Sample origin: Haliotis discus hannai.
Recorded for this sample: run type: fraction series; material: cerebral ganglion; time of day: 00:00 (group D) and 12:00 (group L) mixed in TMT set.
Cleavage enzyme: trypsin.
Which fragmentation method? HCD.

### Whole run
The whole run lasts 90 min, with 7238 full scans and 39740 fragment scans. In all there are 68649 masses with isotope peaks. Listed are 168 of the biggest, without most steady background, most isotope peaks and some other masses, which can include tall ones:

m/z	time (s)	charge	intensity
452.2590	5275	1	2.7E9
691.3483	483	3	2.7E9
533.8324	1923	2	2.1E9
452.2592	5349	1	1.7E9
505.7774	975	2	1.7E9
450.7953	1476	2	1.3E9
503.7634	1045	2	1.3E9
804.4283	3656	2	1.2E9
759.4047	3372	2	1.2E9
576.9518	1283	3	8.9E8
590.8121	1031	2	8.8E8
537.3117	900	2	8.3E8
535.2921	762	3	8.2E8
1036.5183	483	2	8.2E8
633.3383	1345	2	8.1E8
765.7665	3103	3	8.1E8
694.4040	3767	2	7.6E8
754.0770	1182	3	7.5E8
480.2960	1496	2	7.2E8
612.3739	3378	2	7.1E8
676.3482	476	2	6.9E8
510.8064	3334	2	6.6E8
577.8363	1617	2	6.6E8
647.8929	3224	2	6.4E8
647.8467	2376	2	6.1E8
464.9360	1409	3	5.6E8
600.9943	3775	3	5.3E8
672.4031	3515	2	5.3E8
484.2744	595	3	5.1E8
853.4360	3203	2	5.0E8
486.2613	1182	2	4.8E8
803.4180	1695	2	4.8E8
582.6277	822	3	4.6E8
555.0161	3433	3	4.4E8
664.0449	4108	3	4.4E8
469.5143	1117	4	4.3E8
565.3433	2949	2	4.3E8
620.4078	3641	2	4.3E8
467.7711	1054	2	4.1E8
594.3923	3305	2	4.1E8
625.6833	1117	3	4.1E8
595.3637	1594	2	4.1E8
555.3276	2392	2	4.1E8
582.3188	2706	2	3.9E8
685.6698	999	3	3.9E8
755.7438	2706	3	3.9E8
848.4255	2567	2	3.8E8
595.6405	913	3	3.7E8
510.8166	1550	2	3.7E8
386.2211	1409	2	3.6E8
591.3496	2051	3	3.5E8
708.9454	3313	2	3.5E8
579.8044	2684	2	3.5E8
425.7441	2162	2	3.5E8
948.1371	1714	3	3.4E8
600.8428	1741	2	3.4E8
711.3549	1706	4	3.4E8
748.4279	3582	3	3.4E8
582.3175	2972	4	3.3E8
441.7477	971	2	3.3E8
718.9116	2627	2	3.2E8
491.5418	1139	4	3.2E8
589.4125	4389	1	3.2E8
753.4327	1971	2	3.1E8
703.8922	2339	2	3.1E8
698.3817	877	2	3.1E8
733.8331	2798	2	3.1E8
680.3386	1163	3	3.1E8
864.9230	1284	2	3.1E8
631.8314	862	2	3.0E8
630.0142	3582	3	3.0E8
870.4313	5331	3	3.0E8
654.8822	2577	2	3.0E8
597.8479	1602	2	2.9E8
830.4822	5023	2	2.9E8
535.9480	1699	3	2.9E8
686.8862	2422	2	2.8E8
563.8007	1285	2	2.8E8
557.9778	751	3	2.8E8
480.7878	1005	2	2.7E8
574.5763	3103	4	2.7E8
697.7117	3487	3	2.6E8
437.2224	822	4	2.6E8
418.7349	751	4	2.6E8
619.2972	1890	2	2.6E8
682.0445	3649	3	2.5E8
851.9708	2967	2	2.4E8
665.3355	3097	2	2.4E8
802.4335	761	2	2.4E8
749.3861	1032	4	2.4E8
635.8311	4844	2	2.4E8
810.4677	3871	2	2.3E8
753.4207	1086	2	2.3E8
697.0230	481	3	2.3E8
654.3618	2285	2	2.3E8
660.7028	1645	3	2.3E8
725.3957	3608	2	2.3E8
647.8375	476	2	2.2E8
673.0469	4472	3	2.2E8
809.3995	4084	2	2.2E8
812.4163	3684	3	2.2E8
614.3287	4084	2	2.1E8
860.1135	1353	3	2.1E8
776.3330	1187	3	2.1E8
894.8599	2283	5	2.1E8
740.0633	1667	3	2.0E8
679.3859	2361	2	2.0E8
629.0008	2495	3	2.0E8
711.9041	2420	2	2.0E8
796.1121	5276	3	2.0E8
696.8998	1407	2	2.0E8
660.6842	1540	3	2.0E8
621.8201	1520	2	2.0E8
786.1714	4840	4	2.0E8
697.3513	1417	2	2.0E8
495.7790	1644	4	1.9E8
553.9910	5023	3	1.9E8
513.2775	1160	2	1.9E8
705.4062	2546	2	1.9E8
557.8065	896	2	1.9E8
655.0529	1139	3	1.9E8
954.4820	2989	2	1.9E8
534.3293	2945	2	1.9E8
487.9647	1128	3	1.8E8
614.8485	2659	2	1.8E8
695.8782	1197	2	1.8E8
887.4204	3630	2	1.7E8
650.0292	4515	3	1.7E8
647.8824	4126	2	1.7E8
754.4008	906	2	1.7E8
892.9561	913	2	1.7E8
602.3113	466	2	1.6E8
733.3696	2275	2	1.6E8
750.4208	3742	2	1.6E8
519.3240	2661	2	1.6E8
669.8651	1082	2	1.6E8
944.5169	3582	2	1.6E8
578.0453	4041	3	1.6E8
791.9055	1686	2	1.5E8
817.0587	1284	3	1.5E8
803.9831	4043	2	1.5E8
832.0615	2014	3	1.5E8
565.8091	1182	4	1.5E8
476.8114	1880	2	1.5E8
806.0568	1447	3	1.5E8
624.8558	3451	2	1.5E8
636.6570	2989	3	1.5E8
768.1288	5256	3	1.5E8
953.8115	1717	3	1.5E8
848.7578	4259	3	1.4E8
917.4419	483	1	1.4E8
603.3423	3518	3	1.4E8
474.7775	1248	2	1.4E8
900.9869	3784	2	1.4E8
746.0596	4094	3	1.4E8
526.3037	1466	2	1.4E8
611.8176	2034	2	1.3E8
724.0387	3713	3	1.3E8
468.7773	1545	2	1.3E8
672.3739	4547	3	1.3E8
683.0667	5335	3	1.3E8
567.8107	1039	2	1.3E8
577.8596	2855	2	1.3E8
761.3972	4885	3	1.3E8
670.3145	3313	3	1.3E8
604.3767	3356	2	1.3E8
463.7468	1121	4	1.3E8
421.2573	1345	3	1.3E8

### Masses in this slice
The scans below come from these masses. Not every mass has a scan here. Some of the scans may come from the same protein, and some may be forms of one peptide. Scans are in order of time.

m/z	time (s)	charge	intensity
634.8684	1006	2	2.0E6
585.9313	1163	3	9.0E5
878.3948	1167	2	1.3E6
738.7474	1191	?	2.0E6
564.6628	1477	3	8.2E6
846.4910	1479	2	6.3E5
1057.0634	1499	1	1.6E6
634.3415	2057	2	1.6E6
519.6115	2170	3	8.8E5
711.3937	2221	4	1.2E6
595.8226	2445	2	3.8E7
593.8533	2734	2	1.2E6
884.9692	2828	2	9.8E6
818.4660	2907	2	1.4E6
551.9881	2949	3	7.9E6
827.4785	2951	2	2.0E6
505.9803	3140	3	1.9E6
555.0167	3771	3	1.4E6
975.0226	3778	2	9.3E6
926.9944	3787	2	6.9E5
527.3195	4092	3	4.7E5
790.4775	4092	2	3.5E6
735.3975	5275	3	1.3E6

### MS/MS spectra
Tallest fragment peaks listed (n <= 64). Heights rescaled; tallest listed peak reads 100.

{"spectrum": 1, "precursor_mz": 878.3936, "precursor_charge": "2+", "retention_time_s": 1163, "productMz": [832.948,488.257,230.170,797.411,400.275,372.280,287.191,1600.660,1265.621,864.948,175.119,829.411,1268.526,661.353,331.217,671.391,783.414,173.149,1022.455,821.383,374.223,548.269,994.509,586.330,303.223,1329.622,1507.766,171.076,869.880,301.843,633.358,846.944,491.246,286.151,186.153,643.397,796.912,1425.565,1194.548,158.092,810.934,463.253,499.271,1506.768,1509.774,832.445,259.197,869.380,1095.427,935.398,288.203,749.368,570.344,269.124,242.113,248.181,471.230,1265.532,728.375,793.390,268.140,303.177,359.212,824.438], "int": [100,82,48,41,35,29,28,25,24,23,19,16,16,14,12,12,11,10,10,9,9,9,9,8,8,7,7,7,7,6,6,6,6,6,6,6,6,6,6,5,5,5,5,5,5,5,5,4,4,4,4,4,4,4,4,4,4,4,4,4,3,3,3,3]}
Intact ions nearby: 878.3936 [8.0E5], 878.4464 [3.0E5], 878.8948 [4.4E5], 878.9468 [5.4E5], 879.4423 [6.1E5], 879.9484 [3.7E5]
Annotation: y1-NH3 at 158.092, y1 at 175.119, intact tag at 230.170, y2-NH3 at 286.151, y2 at 303.177, a1 at 303.223, b1 at 331.217, a2 at 463.253, y4-NH3 at 471.230, y4 at 488.257, b2 at 491.246, b3 at 548.269, a4 at 633.358, b4 at 661.353, a5 at 793.390, b5 at 821.383, precursor-H2O^2 at 869.380, precursor-NH3^2 at 869.880, y8 at 935.398, b7 at 1022.455, y9 at 1095.427, y11 at 1265.532, b9 at 1268.526, y12 at 1425.565
Candidate sequences:
  (+229.16)-TC(+57.02)GLC(+57.02)SNMDGQQR - almost certain, 99%
Protein: Vitellogenin (Vg, A9ZQ48, Haliotis discus)

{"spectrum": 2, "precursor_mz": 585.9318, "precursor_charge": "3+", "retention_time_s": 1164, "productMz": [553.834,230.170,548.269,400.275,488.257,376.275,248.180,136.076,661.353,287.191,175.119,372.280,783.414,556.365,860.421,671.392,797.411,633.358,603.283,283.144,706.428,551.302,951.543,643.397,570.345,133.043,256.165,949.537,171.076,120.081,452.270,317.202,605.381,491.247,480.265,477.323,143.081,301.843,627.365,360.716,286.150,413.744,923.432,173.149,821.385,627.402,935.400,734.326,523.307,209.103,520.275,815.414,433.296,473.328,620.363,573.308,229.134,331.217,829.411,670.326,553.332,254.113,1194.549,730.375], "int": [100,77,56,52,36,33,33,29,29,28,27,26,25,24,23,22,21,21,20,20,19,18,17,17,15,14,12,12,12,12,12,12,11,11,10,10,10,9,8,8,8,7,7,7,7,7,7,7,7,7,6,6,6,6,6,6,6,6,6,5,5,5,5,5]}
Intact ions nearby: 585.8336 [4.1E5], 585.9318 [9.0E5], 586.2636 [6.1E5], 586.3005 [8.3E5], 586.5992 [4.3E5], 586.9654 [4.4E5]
The same neutral mass as scan 1, at another charge and at about the same time. Shared peaks include scan 1's b1, b2, b3, b4, b5, y1, y4 and y8.
Annotation: C(cam) immonium at 133.043, y1 at 175.119, intact tag at 230.170, y2-NH3 at 286.150, b1 at 331.217, y4 at 488.257, b2 at 491.247, a3 at 520.275, b3 at 548.269, y5 at 603.283, a4 at 633.358, b4 at 661.353, y6 at 734.326, b5 at 821.385, y8 at 935.400
Candidate sequences:
  (+229.16)-TC(+57.02)GLC(+57.02)SNMDGQQR - almost certain, 99%
Protein: Vitellogenin (Vg, A9ZQ48, Haliotis discus)

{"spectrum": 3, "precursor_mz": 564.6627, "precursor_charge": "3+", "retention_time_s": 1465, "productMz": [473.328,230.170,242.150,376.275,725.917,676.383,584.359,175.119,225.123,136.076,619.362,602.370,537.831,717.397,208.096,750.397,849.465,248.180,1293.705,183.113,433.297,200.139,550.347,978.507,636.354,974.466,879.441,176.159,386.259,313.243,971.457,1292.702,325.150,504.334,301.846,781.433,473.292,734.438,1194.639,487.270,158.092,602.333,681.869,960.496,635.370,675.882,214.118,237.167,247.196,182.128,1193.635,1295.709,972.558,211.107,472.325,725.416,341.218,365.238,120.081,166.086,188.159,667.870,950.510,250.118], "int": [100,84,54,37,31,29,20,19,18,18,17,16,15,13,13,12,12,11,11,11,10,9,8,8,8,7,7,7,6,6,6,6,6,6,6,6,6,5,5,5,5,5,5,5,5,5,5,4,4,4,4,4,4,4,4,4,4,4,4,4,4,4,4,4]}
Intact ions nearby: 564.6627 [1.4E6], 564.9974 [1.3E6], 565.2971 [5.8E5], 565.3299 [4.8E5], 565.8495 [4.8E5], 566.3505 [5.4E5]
Annotation: Y immonium at 136.076, internal VN at 214.118, b2-NH3 at 225.123, intact tag at 230.170, y2^2 at 237.167, b2 at 242.150, b3 at 341.218, y1 at 376.275, internal K(+229.16)D at 473.292, y2 at 473.328, y5^2 at 537.831, y3-H2O at 584.359, internal K(+229.16)DE at 602.333, y3 at 602.370, y6^2 at 619.362, internal NYK(+229.16) at 635.370, internal YK(+229.16)D at 636.354, y7-NH3^2 at 667.870, y7^2 at 676.383, y4 at 717.397, y8^2 at 725.917, internal VNYK(+229.16) at 734.438, internal NYK(+229.16)D at 750.397, y9-NH3^2 at 781.433
Candidate sequences:
  IQVNYK(+229.16)DEPK(+229.16) - almost certain, 99%
Protein: Heat shock protein 70 (Q2MJK5, Haliotis discus)

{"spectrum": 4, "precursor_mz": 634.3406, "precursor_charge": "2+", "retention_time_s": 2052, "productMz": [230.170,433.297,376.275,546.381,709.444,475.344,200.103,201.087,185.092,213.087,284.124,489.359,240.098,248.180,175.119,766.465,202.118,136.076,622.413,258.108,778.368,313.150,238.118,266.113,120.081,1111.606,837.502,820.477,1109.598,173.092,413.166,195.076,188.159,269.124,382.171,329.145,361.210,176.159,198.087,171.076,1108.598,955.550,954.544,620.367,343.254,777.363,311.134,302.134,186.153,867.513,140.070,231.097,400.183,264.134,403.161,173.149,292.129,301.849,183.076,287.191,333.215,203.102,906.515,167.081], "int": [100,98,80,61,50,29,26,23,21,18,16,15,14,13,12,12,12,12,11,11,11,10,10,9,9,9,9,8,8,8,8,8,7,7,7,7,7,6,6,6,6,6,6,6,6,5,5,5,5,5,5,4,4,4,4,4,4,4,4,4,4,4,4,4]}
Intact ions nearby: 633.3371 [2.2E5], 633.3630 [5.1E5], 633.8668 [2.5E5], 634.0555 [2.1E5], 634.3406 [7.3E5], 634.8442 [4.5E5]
Annotation: Y immonium at 136.076, internal TA at 173.092, internal AE-H2O at 183.076, internal AE at 201.087, a2 at 203.102, b2-H2O at 213.087, intact tag at 230.170, b2 at 231.097, internal EQ-H2O at 240.098, internal EQ at 258.108, internal QY-CO at 264.134, b3-H2O at 284.124, internal QY at 292.129, b3 at 302.134, internal AEQ-H2O at 311.134, internal AEQ at 329.145, y1 at 376.275, b4-H2O at 413.166, y2 at 433.297, y3 at 546.381, y4 at 709.444, y5-NH3 at 820.477, y5 at 837.502
Candidate sequences:
  ETAEQYLGK(+229.16) - almost certain, 99%
Protein: Heat shock protein 70 (Q2MJK5, Haliotis discus)

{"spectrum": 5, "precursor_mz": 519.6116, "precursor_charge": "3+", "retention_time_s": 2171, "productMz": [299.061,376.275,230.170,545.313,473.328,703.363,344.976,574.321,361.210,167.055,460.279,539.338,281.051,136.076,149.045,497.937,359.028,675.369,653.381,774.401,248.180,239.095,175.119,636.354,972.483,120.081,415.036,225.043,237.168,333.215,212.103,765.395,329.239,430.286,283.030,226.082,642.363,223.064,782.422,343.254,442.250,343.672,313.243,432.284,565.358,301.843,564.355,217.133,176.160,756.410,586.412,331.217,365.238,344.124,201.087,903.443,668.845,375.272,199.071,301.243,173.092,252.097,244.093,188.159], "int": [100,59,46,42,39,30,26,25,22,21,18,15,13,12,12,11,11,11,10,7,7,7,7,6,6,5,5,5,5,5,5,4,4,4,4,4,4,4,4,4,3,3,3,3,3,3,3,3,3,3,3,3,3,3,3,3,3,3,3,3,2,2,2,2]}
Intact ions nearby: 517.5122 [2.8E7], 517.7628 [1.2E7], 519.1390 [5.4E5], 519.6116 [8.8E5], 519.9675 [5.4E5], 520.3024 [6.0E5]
Annotation: Y immonium at 136.076, intact tag at 230.170, a1 at 333.215, b1 at 361.210, y1 at 376.275, a2 at 432.284, b2 at 460.279, y2 at 539.338, b3 at 574.321, y3-NH3 at 636.354, y3 at 653.381, a4 at 675.369, b4 at 703.363, y4-NH3 at 765.395, b5 at 774.401, y4 at 782.422, b6 at 903.443
Candidate sequences:
  (+229.16)-MVNEAENYK(+229.16) with an M+1 precursor - almost certain, 99%
Protein: Heat shock protein 70 (Q2MJK5, Haliotis discus)

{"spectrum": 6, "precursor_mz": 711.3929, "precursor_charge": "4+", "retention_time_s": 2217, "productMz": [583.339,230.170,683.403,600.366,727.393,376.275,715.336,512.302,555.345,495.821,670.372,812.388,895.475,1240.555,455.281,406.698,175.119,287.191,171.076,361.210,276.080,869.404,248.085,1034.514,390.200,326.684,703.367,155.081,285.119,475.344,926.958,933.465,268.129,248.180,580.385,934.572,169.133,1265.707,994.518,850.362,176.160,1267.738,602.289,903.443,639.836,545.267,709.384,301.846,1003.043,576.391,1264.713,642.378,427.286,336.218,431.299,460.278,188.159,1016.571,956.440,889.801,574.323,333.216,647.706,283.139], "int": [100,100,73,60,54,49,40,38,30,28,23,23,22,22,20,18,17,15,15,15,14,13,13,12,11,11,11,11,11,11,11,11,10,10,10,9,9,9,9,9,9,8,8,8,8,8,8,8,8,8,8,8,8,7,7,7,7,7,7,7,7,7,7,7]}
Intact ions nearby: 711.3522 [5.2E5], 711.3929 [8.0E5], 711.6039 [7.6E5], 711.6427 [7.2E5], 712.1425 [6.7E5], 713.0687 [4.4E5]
Annotation: intact tag at 230.170, a1 at 333.216, b1 at 361.210, y1 at 376.275, y3^2 at 431.299, b2 at 460.278, y4^2 at 495.821, b3 at 574.323, b4 at 703.367, b6 at 903.443, b12^2 at 926.958
Candidate sequences:
  (+229.16)-MVNEAENYK(+229.16)AEDEK(+229.16)QK(+229.16) - highly likely, 90%
Protein: Heat shock protein 70 (Q2MJK5, Haliotis discus)

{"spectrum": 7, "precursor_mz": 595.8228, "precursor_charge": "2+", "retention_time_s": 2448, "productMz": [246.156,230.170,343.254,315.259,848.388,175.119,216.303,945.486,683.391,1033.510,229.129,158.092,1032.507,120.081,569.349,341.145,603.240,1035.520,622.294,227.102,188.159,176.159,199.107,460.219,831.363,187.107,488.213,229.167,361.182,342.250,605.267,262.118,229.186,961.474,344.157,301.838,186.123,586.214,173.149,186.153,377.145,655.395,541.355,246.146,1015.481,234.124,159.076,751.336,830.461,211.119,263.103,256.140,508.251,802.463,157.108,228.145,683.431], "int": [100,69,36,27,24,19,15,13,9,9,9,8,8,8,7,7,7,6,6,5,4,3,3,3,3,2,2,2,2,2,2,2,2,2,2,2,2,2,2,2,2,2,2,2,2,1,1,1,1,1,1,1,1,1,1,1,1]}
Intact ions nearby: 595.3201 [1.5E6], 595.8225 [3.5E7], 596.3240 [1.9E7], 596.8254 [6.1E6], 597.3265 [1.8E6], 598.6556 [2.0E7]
Annotation: F immonium at 120.081, y1-H2O at 157.108, y1-NH3 at 158.092, y1 at 175.119, internal PE-CO at 199.107, internal PE at 227.102, y2-H2O at 228.145, y2-NH3 at 229.129, intact tag at 230.170, internal NF-CO at 234.124, y2 at 246.156, internal NF at 262.118, internal FD at 263.103, a1 at 315.259, internal PEN at 341.145, b1 at 343.254, y3-NH3 at 344.157, y3 at 361.182, internal NFD at 377.145, internal PENF at 488.213, y4 at 508.251, a3 at 541.355, b3 at 569.349, internal PENFD at 603.240, y5-NH3 at 605.267, y5 at 622.294, a4 at 655.395, b4 at 683.391, y6 at 751.336, a5 at 802.463, b5 at 830.461, y7-NH3 at 831.363, y7 at 848.388, b6 at 945.486
Candidate sequences:
  (+229.16)-LPENFDAR - almost certain, 99%
Protein: Cathepsin B-like cysteine proteinase (R4JJT1, Haliotis discus)

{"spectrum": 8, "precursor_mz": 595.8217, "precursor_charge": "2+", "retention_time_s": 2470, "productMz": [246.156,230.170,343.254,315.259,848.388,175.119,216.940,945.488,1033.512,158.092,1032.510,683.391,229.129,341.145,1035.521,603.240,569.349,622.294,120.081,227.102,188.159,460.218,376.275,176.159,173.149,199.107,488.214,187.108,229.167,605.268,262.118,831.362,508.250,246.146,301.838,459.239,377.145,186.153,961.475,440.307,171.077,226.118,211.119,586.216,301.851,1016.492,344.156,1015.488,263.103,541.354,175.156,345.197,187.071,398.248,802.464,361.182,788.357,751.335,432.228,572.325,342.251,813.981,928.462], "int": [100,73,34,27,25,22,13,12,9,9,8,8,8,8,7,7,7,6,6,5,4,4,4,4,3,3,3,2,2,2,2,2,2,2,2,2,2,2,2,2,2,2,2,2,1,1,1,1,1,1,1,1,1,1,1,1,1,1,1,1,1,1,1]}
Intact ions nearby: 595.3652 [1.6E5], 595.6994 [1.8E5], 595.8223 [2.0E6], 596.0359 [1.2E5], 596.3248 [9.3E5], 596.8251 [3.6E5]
Same precursor as scan 7 and at about the same time. Recurring here: scan 7's b6, y1, y2, y3, y4, y5, y6 and y7.
Annotation: F immonium at 120.081, y1-NH3 at 158.092, y1 at 175.119, internal DA at 187.071, internal PE-CO at 199.107, internal PE at 227.102, y2-NH3 at 229.129, intact tag at 230.170, y2 at 246.156, internal NF at 262.118, internal FD at 263.103, a1 at 315.259, internal PEN at 341.145, b1 at 343.254, y3-NH3 at 344.156, y3 at 361.182, internal NFD at 377.145, b2 at 440.307, internal PENF at 488.214, y4 at 508.250, a3 at 541.354, b3 at 569.349, internal PENFD at 603.240, y5-NH3 at 605.268, y5 at 622.294, b4 at 683.391, y6 at 751.335, y7-NH3 at 831.362, y7 at 848.388, b6-NH3 at 928.462, b6 at 945.488
Candidate sequences:
  (+229.16)-LPENFDAR - almost certain, 99%
Protein: Cathepsin B-like cysteine proteinase (R4JJT1, Haliotis discus)

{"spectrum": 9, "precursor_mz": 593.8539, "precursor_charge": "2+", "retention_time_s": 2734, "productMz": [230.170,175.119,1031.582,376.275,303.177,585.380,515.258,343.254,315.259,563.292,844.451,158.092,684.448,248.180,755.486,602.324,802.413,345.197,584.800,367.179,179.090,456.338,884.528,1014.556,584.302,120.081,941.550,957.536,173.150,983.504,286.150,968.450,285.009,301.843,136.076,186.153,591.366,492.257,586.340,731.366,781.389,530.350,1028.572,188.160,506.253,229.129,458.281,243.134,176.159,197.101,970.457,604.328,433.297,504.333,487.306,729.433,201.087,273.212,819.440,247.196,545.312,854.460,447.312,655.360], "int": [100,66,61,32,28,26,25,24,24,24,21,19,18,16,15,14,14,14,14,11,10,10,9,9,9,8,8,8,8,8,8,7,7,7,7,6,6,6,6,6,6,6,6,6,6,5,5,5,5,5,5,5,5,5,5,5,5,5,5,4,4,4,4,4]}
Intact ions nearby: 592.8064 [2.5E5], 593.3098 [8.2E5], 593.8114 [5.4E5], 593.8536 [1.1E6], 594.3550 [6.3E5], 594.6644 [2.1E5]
Annotation: y1-NH3 at 158.092, y1 at 175.119, y2-NH3 at 229.129, intact tag at 230.170, y3-NH3 at 286.150, y3 at 303.177, a1 at 315.259, b1 at 343.254, b2 at 456.338, b3 at 585.380, y6 at 602.324, b4 at 684.448, y7 at 731.366, b5 at 755.486, y8 at 844.451, b6 at 884.528, b7 at 941.550
Candidate sequences:
  (+229.16)-IIEVAEGAR - almost certain, 99%
Protein: Vitellogenin (Vg, A9ZQ48, Haliotis discus)

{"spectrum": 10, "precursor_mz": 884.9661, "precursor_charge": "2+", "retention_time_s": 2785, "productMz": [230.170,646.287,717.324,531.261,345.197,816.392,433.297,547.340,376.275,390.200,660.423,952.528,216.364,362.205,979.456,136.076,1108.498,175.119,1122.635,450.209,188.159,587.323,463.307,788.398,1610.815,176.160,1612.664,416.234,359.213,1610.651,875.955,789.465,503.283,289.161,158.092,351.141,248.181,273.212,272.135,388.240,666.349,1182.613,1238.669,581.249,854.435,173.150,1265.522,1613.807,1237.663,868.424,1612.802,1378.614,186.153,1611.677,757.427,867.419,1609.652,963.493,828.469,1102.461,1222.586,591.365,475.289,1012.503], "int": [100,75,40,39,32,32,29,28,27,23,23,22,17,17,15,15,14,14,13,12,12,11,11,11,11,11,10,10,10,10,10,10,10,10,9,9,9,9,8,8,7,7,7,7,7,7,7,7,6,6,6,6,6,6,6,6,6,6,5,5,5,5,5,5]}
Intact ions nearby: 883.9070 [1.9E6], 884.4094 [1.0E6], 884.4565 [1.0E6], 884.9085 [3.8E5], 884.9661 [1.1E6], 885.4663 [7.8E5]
Annotation: nothing assigned
Candidate sequences: not identified

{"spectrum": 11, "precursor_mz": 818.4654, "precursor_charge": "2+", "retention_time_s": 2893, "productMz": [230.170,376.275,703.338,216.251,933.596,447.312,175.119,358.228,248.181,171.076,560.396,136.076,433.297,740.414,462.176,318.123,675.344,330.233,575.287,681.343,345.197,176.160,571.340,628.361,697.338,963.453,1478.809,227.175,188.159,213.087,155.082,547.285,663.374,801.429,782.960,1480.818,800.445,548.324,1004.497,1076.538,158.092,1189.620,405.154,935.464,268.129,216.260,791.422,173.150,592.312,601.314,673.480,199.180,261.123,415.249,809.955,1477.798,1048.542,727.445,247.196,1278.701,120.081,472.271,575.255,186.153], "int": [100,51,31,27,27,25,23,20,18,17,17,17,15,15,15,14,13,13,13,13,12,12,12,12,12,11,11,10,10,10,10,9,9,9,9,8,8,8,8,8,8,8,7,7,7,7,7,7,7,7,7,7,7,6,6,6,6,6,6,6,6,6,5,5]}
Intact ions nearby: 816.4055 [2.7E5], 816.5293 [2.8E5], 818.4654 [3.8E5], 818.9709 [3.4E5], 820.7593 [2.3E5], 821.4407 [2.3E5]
Annotation: Y immonium at 136.076, intact tag at 230.170, a1 at 330.233, b1 at 358.228, y1 at 376.275, b2 at 415.249, y2 at 447.312, a3 at 547.285, y3 at 560.396, y4 at 673.480, a4 at 675.344, b4 at 703.338, precursor-NH3^2 at 809.955, y6 at 933.596, a6 at 935.464, b6 at 963.453, a7 at 1048.542, b7 at 1076.538, b8 at 1189.620, y9 at 1278.701
Candidate sequences:
  (+229.16)-QGC(+57.02)QPYLLAK(+229.16) - almost certain, 99%
Protein: Cathepsin B-like cysteine proteinase (R4JJT1, Haliotis discus)

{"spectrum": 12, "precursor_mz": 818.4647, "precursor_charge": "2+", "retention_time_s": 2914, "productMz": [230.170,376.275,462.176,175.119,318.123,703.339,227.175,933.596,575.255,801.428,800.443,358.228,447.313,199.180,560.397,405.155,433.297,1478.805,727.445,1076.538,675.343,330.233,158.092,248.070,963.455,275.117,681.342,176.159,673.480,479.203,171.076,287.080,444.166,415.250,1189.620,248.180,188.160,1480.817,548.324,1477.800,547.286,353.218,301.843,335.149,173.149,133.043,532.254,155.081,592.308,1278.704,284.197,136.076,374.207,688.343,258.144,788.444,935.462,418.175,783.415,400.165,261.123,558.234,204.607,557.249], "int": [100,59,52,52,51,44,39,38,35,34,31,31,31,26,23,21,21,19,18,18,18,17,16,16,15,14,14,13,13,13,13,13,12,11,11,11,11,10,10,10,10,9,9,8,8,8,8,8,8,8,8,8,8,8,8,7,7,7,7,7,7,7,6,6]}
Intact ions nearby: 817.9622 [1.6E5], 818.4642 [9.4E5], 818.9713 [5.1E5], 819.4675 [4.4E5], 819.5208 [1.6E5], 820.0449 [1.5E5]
The same precursor as scan 11 and at about the same time. Recurring here: that scan's b7, b8, y1, y2, y3, y4, y6 and y9.
Annotation: C(cam) immonium at 133.043, Y immonium at 136.076, intact tag at 230.170, a1 at 330.233, b1 at 358.228, internal PYL at 374.207, y1 at 376.275, b2 at 415.250, y2 at 447.313, a3 at 547.286, y3 at 560.397, y4 at 673.480, a4 at 675.343, b4 at 703.339, y6 at 933.596, a6 at 935.462, b6 at 963.455, b7 at 1076.538, b8 at 1189.620, y9 at 1278.704
Candidate sequences:
  (+229.16)-QGC(+57.02)QPYLLAK(+229.16) - highly likely, 90%
Protein: Cathepsin B-like cysteine proteinase (R4JJT1, Haliotis discus)

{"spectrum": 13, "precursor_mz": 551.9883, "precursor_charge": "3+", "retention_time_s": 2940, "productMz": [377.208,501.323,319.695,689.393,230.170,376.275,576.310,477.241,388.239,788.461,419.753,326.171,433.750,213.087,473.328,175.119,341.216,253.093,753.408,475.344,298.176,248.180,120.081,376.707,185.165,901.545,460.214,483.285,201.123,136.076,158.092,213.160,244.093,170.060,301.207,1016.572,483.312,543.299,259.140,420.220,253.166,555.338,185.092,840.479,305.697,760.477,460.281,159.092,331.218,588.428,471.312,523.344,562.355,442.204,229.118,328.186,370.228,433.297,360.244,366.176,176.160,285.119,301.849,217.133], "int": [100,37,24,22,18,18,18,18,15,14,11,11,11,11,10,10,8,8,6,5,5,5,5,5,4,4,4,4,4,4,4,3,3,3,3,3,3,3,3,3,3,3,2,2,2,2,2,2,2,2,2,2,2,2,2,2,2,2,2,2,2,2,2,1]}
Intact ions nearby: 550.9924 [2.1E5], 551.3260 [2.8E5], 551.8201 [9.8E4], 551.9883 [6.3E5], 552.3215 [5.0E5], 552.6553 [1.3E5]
Annotation: y1-NH3 at 158.092, y1 at 175.119, internal IV-CO at 185.165, internal SI at 201.123, internal IV at 213.160, internal DI at 229.118, intact tag at 230.170, internal HD at 253.093, y2-NH3 at 259.140, b1 at 301.207, b4^2 at 319.695, internal DIV at 328.186, a2 at 360.244, internal IHD at 366.176, b2-H2O at 370.228, b5^2 at 377.208, b2 at 388.239, y4 at 420.220, b6^2 at 433.750, y5-NH3 at 460.214, a3 at 473.328, y5 at 477.241, b7^2 at 483.285, b3-H2O at 483.312, b3 at 501.323, y6 at 576.310, y7 at 689.393, b5 at 753.408, y8 at 788.461, y9 at 901.545, y10 at 1016.572
Candidate sequences:
  (+229.16)-ASIHDIVLVGGSTR - almost certain, 99%
Protein: Heat shock protein 70 (Q2MJK5, Haliotis discus)

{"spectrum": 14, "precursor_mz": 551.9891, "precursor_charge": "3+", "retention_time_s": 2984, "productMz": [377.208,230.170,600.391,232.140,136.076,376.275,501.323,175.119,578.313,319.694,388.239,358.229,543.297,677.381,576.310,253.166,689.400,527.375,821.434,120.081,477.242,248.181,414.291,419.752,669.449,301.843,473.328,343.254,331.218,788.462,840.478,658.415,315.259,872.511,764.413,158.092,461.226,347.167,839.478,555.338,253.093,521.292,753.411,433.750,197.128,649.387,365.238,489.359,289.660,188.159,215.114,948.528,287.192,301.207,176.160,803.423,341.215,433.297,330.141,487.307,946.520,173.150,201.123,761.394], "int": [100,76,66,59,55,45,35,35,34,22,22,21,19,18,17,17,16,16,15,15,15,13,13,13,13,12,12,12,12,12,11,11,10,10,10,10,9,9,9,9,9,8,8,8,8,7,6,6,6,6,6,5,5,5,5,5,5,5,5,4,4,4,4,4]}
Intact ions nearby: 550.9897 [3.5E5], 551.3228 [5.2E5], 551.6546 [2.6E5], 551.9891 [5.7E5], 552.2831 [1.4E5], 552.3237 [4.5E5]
Same precursor as scan 13. Shared peaks include scan 13's b5, b5^2, b6^2, y1, y5, y6, y7 and y8.
Annotation: y1-NH3 at 158.092, y1 at 175.119, intact tag at 230.170, b1 at 301.207, b4^2 at 319.694, b5^2 at 377.208, b2 at 388.239, b6^2 at 433.750, a3 at 473.328, y5 at 477.242, b3 at 501.323, y6 at 576.310, y13^2 at 677.381, y7 at 689.400, b5 at 753.411, y8 at 788.462
Candidate sequences:
  (+229.16)-ASIHDIVLVGGSTR - almost certain, 99%
Protein: Heat shock protein 70 (Q2MJK5, Haliotis discus)

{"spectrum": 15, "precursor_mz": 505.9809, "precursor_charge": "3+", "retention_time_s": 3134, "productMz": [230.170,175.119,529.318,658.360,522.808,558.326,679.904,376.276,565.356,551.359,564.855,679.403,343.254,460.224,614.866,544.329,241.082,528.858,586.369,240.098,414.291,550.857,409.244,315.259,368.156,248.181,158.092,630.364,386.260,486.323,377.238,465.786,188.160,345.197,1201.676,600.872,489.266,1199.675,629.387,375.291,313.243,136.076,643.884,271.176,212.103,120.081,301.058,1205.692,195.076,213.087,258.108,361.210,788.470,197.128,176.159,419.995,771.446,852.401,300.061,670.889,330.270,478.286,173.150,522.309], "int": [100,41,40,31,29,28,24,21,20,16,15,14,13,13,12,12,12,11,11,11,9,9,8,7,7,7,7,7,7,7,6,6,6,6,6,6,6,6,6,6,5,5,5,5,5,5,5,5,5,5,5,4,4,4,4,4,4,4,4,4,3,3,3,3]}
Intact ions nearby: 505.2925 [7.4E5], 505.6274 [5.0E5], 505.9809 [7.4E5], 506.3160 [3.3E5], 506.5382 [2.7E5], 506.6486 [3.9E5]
Annotation: y1-NH3 at 158.092, y1 at 175.119, intact tag at 230.170, y2-NH3 at 271.176, b1 at 345.197, b3^2 at 409.244, b2 at 460.224, b4^2 at 465.786, b5^2 at 522.808, y7^2 at 528.858, b6^2 at 558.326, y5 at 586.369, b7^2 at 614.866
Candidate sequences:
  (+229.16)-DDK(+229.16)INALLR - almost certain, 99%
Protein: Ribosomal protein L7 (RPL7, A0A0H4PMS4, Haliotis discus)

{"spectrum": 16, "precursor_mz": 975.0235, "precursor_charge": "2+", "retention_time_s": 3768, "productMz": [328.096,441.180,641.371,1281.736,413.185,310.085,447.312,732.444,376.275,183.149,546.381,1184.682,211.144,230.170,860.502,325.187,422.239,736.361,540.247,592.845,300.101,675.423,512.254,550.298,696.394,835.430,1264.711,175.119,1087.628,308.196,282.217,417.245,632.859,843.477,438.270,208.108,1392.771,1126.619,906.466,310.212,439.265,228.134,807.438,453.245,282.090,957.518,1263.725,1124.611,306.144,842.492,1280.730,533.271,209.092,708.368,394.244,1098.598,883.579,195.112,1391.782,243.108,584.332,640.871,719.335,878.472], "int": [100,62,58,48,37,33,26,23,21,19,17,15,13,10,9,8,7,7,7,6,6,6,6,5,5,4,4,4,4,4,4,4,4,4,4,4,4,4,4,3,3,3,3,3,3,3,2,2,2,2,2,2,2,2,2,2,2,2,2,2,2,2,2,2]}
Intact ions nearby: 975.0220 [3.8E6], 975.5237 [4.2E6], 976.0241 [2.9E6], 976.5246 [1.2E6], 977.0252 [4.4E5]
Annotation: nothing assigned
Candidate sequences: no confident match

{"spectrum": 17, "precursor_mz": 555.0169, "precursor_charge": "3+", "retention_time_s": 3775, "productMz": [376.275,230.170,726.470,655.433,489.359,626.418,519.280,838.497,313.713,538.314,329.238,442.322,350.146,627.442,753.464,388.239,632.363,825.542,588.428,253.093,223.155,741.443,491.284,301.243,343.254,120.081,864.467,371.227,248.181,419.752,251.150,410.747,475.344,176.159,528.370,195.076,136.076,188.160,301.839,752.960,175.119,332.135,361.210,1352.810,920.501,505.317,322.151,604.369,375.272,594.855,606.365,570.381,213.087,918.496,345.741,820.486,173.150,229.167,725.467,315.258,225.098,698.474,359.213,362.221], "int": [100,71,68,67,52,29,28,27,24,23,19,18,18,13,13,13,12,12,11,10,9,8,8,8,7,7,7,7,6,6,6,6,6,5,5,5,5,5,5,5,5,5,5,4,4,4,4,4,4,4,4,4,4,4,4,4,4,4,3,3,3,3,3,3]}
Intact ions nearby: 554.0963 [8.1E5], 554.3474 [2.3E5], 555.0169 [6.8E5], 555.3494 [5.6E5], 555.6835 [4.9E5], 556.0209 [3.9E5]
Annotation: intact tag at 230.170, b1 at 361.210, y1 at 376.275, y2 at 475.344, b5^2 at 538.314, y3 at 588.428, b6^2 at 594.855
Candidate sequences:
  (+229.16)-MK(+229.16)IEDLVK(+229.16) - highly likely, 90%
Protein: Retinal-binding protein (A0A977N5M1, Haliotis discus)

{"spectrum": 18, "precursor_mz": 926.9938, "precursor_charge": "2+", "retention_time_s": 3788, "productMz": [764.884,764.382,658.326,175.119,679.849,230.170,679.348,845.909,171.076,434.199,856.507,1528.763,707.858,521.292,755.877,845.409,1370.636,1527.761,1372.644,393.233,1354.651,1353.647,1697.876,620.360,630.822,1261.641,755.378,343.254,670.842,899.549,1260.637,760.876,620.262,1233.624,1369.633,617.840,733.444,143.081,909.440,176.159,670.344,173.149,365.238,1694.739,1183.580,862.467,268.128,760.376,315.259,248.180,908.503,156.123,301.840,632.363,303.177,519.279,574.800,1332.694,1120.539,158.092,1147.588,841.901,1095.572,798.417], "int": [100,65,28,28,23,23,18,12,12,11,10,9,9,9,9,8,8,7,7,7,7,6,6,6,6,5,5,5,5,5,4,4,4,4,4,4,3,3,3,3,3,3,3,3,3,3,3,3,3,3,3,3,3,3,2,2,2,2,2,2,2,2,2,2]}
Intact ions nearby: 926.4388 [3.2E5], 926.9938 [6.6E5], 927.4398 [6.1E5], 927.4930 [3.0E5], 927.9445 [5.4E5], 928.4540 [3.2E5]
Annotation: intact tag at 230.170, a1 at 365.238, b1 at 393.233, b2 at 521.292, b3 at 620.360, b4 at 733.444, y9 at 1120.539, y10 at 1233.624, y11 at 1332.694
Candidate sequences:
  (+229.16)-YQVIQQVTC(+57.02)ISRE - highly likely, 90%
Protein: Vitellogenin (Vg, A9ZQ48, Haliotis discus)

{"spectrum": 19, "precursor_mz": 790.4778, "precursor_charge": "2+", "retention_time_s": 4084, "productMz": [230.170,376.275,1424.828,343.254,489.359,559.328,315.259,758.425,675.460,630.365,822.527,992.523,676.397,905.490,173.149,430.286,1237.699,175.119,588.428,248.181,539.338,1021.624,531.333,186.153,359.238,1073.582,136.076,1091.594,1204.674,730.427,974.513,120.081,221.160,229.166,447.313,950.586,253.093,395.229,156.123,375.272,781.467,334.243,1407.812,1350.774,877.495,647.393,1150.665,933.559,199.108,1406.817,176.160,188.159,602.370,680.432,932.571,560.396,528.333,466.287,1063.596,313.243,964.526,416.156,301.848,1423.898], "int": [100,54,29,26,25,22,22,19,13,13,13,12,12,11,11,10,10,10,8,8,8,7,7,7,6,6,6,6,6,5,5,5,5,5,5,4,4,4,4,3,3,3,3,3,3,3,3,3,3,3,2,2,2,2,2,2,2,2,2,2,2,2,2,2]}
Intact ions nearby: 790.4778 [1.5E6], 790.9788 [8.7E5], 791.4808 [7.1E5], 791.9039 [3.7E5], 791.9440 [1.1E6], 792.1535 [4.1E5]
Annotation: F immonium at 120.081, intact tag at 230.170, a1 at 315.259, b1 at 343.254, y1 at 376.275, b2 at 430.286, y2 at 489.359, a3 at 531.333, b3 at 559.328, y3 at 588.428, a4 at 602.370, b4 at 630.365, y4 at 675.460, a5 at 730.427, b5 at 758.425, precursor-H2O^2 at 781.467, y5 at 822.527, a6 at 877.495, b6 at 905.490, y6-H2O at 932.571, y6-NH3 at 933.559, y6 at 950.586, a7 at 964.526, b7-H2O at 974.513, b7 at 992.523, y7 at 1021.624, a8 at 1063.596, b8-H2O at 1073.582, b8 at 1091.594, y8 at 1150.665, b9 at 1204.674, y9 at 1237.699
Candidate sequences:
  (+229.16)-ISEAQFSVLK(+229.16) - almost certain, 99%
Protein: Vitellogenin (Vg, A9ZQ48, Haliotis discus)

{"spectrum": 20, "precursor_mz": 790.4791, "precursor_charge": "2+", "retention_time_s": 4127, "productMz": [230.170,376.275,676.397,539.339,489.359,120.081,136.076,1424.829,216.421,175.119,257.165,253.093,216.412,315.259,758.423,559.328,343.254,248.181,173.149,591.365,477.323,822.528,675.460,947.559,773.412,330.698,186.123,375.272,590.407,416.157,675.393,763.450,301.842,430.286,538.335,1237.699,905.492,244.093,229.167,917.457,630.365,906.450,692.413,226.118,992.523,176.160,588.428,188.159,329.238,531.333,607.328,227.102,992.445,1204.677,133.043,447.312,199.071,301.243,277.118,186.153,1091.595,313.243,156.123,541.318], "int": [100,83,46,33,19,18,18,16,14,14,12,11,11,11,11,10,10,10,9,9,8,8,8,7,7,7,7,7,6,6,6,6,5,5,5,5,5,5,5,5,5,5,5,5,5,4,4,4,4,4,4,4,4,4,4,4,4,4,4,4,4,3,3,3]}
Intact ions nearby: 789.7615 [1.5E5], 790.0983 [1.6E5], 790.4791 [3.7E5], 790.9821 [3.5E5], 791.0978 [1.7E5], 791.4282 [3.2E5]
The same precursor as scan 19. Shared peaks include scan 19's b8, b9, y1, y2, y3, y4, y5 and y9.
Annotation: F immonium at 120.081, intact tag at 230.170, a1 at 315.259, b1 at 343.254, y1 at 376.275, b2 at 430.286, y2 at 489.359, a3 at 531.333, b3-H2O at 541.318, b3 at 559.328, y3 at 588.428, b4 at 630.365, y4 at 675.460, b5 at 758.423, y5 at 822.528, b6 at 905.492, b7 at 992.523, b8 at 1091.595, b9 at 1204.677, y9 at 1237.699
Candidate sequences:
  (+229.16)-ISEAQFSVLK(+229.16) - almost certain, 99%
Protein: Vitellogenin (Vg, A9ZQ48, Haliotis discus)

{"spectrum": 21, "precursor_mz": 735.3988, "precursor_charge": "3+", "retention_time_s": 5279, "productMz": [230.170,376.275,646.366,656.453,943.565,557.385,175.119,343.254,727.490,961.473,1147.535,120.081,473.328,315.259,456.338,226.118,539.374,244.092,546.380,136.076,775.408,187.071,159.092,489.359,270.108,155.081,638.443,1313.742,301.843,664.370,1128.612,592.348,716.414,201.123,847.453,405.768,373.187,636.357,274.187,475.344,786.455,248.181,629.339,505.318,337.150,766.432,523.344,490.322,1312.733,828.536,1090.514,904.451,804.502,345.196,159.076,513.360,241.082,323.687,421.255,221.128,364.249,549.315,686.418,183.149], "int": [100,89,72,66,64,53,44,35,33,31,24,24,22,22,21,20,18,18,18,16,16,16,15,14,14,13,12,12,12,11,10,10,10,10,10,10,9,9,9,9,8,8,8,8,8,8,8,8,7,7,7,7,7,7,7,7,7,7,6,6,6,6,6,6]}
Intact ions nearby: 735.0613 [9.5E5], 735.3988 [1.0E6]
Annotation: F immonium at 120.081, internal GE-CO at 159.076, y1 at 175.119, internal GE at 187.071, internal TV at 201.123, internal PQ at 226.118, intact tag at 230.170, internal GEG at 244.092, y2 at 274.187, a1 at 315.259, y5^2 at 323.687, b1 at 343.254, internal PQF at 373.187, y3 at 421.255, b2 at 456.338, b3-H2O at 539.374, y4 at 549.315, b3 at 557.385, y5-NH3 at 629.339, b4-H2O at 638.443, y5 at 646.366, b4 at 656.453, b5 at 727.490, y6 at 775.408, b6 at 828.536, y7 at 904.451, b7 at 943.565, y8 at 961.473, y9 at 1090.514, y10 at 1147.535
Candidate sequences:
  (+229.16)-LLTVATDLGEGEEPQFVR with an M+1 precursor - almost certain, 99%
Protein: Vitellogenin (Vg, A9ZQ48, Haliotis discus)

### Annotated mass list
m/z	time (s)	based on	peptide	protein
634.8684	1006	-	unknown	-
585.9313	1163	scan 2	(+229.16)-TC(+57.02)GLC(+57.02)SNMDGQQR	Vitellogenin (A9ZQ48)
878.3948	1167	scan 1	(+229.16)-TC(+57.02)GLC(+57.02)SNMDGQQR	Vitellogenin (A9ZQ48)
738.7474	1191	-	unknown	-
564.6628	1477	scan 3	IQVNYK(+229.16)DEPK(+229.16)	Heat shock protein 70 (Q2MJK5)
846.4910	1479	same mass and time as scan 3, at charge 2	IQVNYK(+229.16)DEPK(+229.16)	Heat shock protein 70 (Q2MJK5)
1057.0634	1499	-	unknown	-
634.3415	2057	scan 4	ETAEQYLGK(+229.16)	Heat shock protein 70 (Q2MJK5)
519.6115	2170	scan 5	(+229.16)-MVNEAENYK(+229.16) with an M+1 precursor	Heat shock protein 70 (Q2MJK5)
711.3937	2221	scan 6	(+229.16)-MVNEAENYK(+229.16)AEDEK(+229.16)QK(+229.16)	Heat shock protein 70 (Q2MJK5)
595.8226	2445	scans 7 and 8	(+229.16)-LPENFDAR	Cathepsin B-like cysteine proteinase (R4JJT1)
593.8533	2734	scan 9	(+229.16)-IIEVAEGAR	Vitellogenin (A9ZQ48)
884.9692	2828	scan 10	unknown	-
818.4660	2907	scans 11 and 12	(+229.16)-QGC(+57.02)QPYLLAK(+229.16)	Cathepsin B-like cysteine proteinase (R4JJT1)
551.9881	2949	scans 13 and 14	(+229.16)-ASIHDIVLVGGSTR	Heat shock protein 70 (Q2MJK5)
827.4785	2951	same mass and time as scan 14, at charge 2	(+229.16)-ASIHDIVLVGGSTR	Heat shock protein 70 (Q2MJK5)
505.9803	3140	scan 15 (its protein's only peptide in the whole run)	(+229.16)-DDK(+229.16)INALLR	RPL7 (rests on one peptide)
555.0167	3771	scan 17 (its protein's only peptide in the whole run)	(+229.16)-MK(+229.16)IEDLVK(+229.16)	Retinal-binding protein (A0A977N5M1) (rests on one peptide)
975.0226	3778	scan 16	unknown	-
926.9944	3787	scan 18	(+229.16)-YQVIQQVTC(+57.02)ISRE	Vitellogenin (A9ZQ48)
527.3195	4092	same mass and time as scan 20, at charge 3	(+229.16)-ISEAQFSVLK(+229.16)	Vitellogenin (A9ZQ48)
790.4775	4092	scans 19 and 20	(+229.16)-ISEAQFSVLK(+229.16)	Vitellogenin (A9ZQ48)
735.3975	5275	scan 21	(+229.16)-LLTVATDLGEGEEPQFVR with an M+1 precursor	Vitellogenin (A9ZQ48)

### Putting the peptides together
- Scans 1, 2, 9, 18, 19, 20 and 21: 5 peptides of Vitellogenin (Vg, A9ZQ48, Haliotis discus). These scans cover residues 462-479, 1020-1028, 1470-1479, 2246-2258 and 2379-2391 of its 2391 residues.
- Scans 3, 4, 5, 6, 13 and 14: 5 peptides of Heat shock protein 70 (Q2MJK5, Haliotis discus). These scans cover residues 102-111, 128-136, 328-341 and 517-532 of its 655 residues.
- Scans 7, 8, 11 and 12: 2 peptides of Cathepsin B-like cysteine proteinase (R4JJT1, Haliotis discus). These scans cover residues 86-93 and 182-191 of its 336 residues.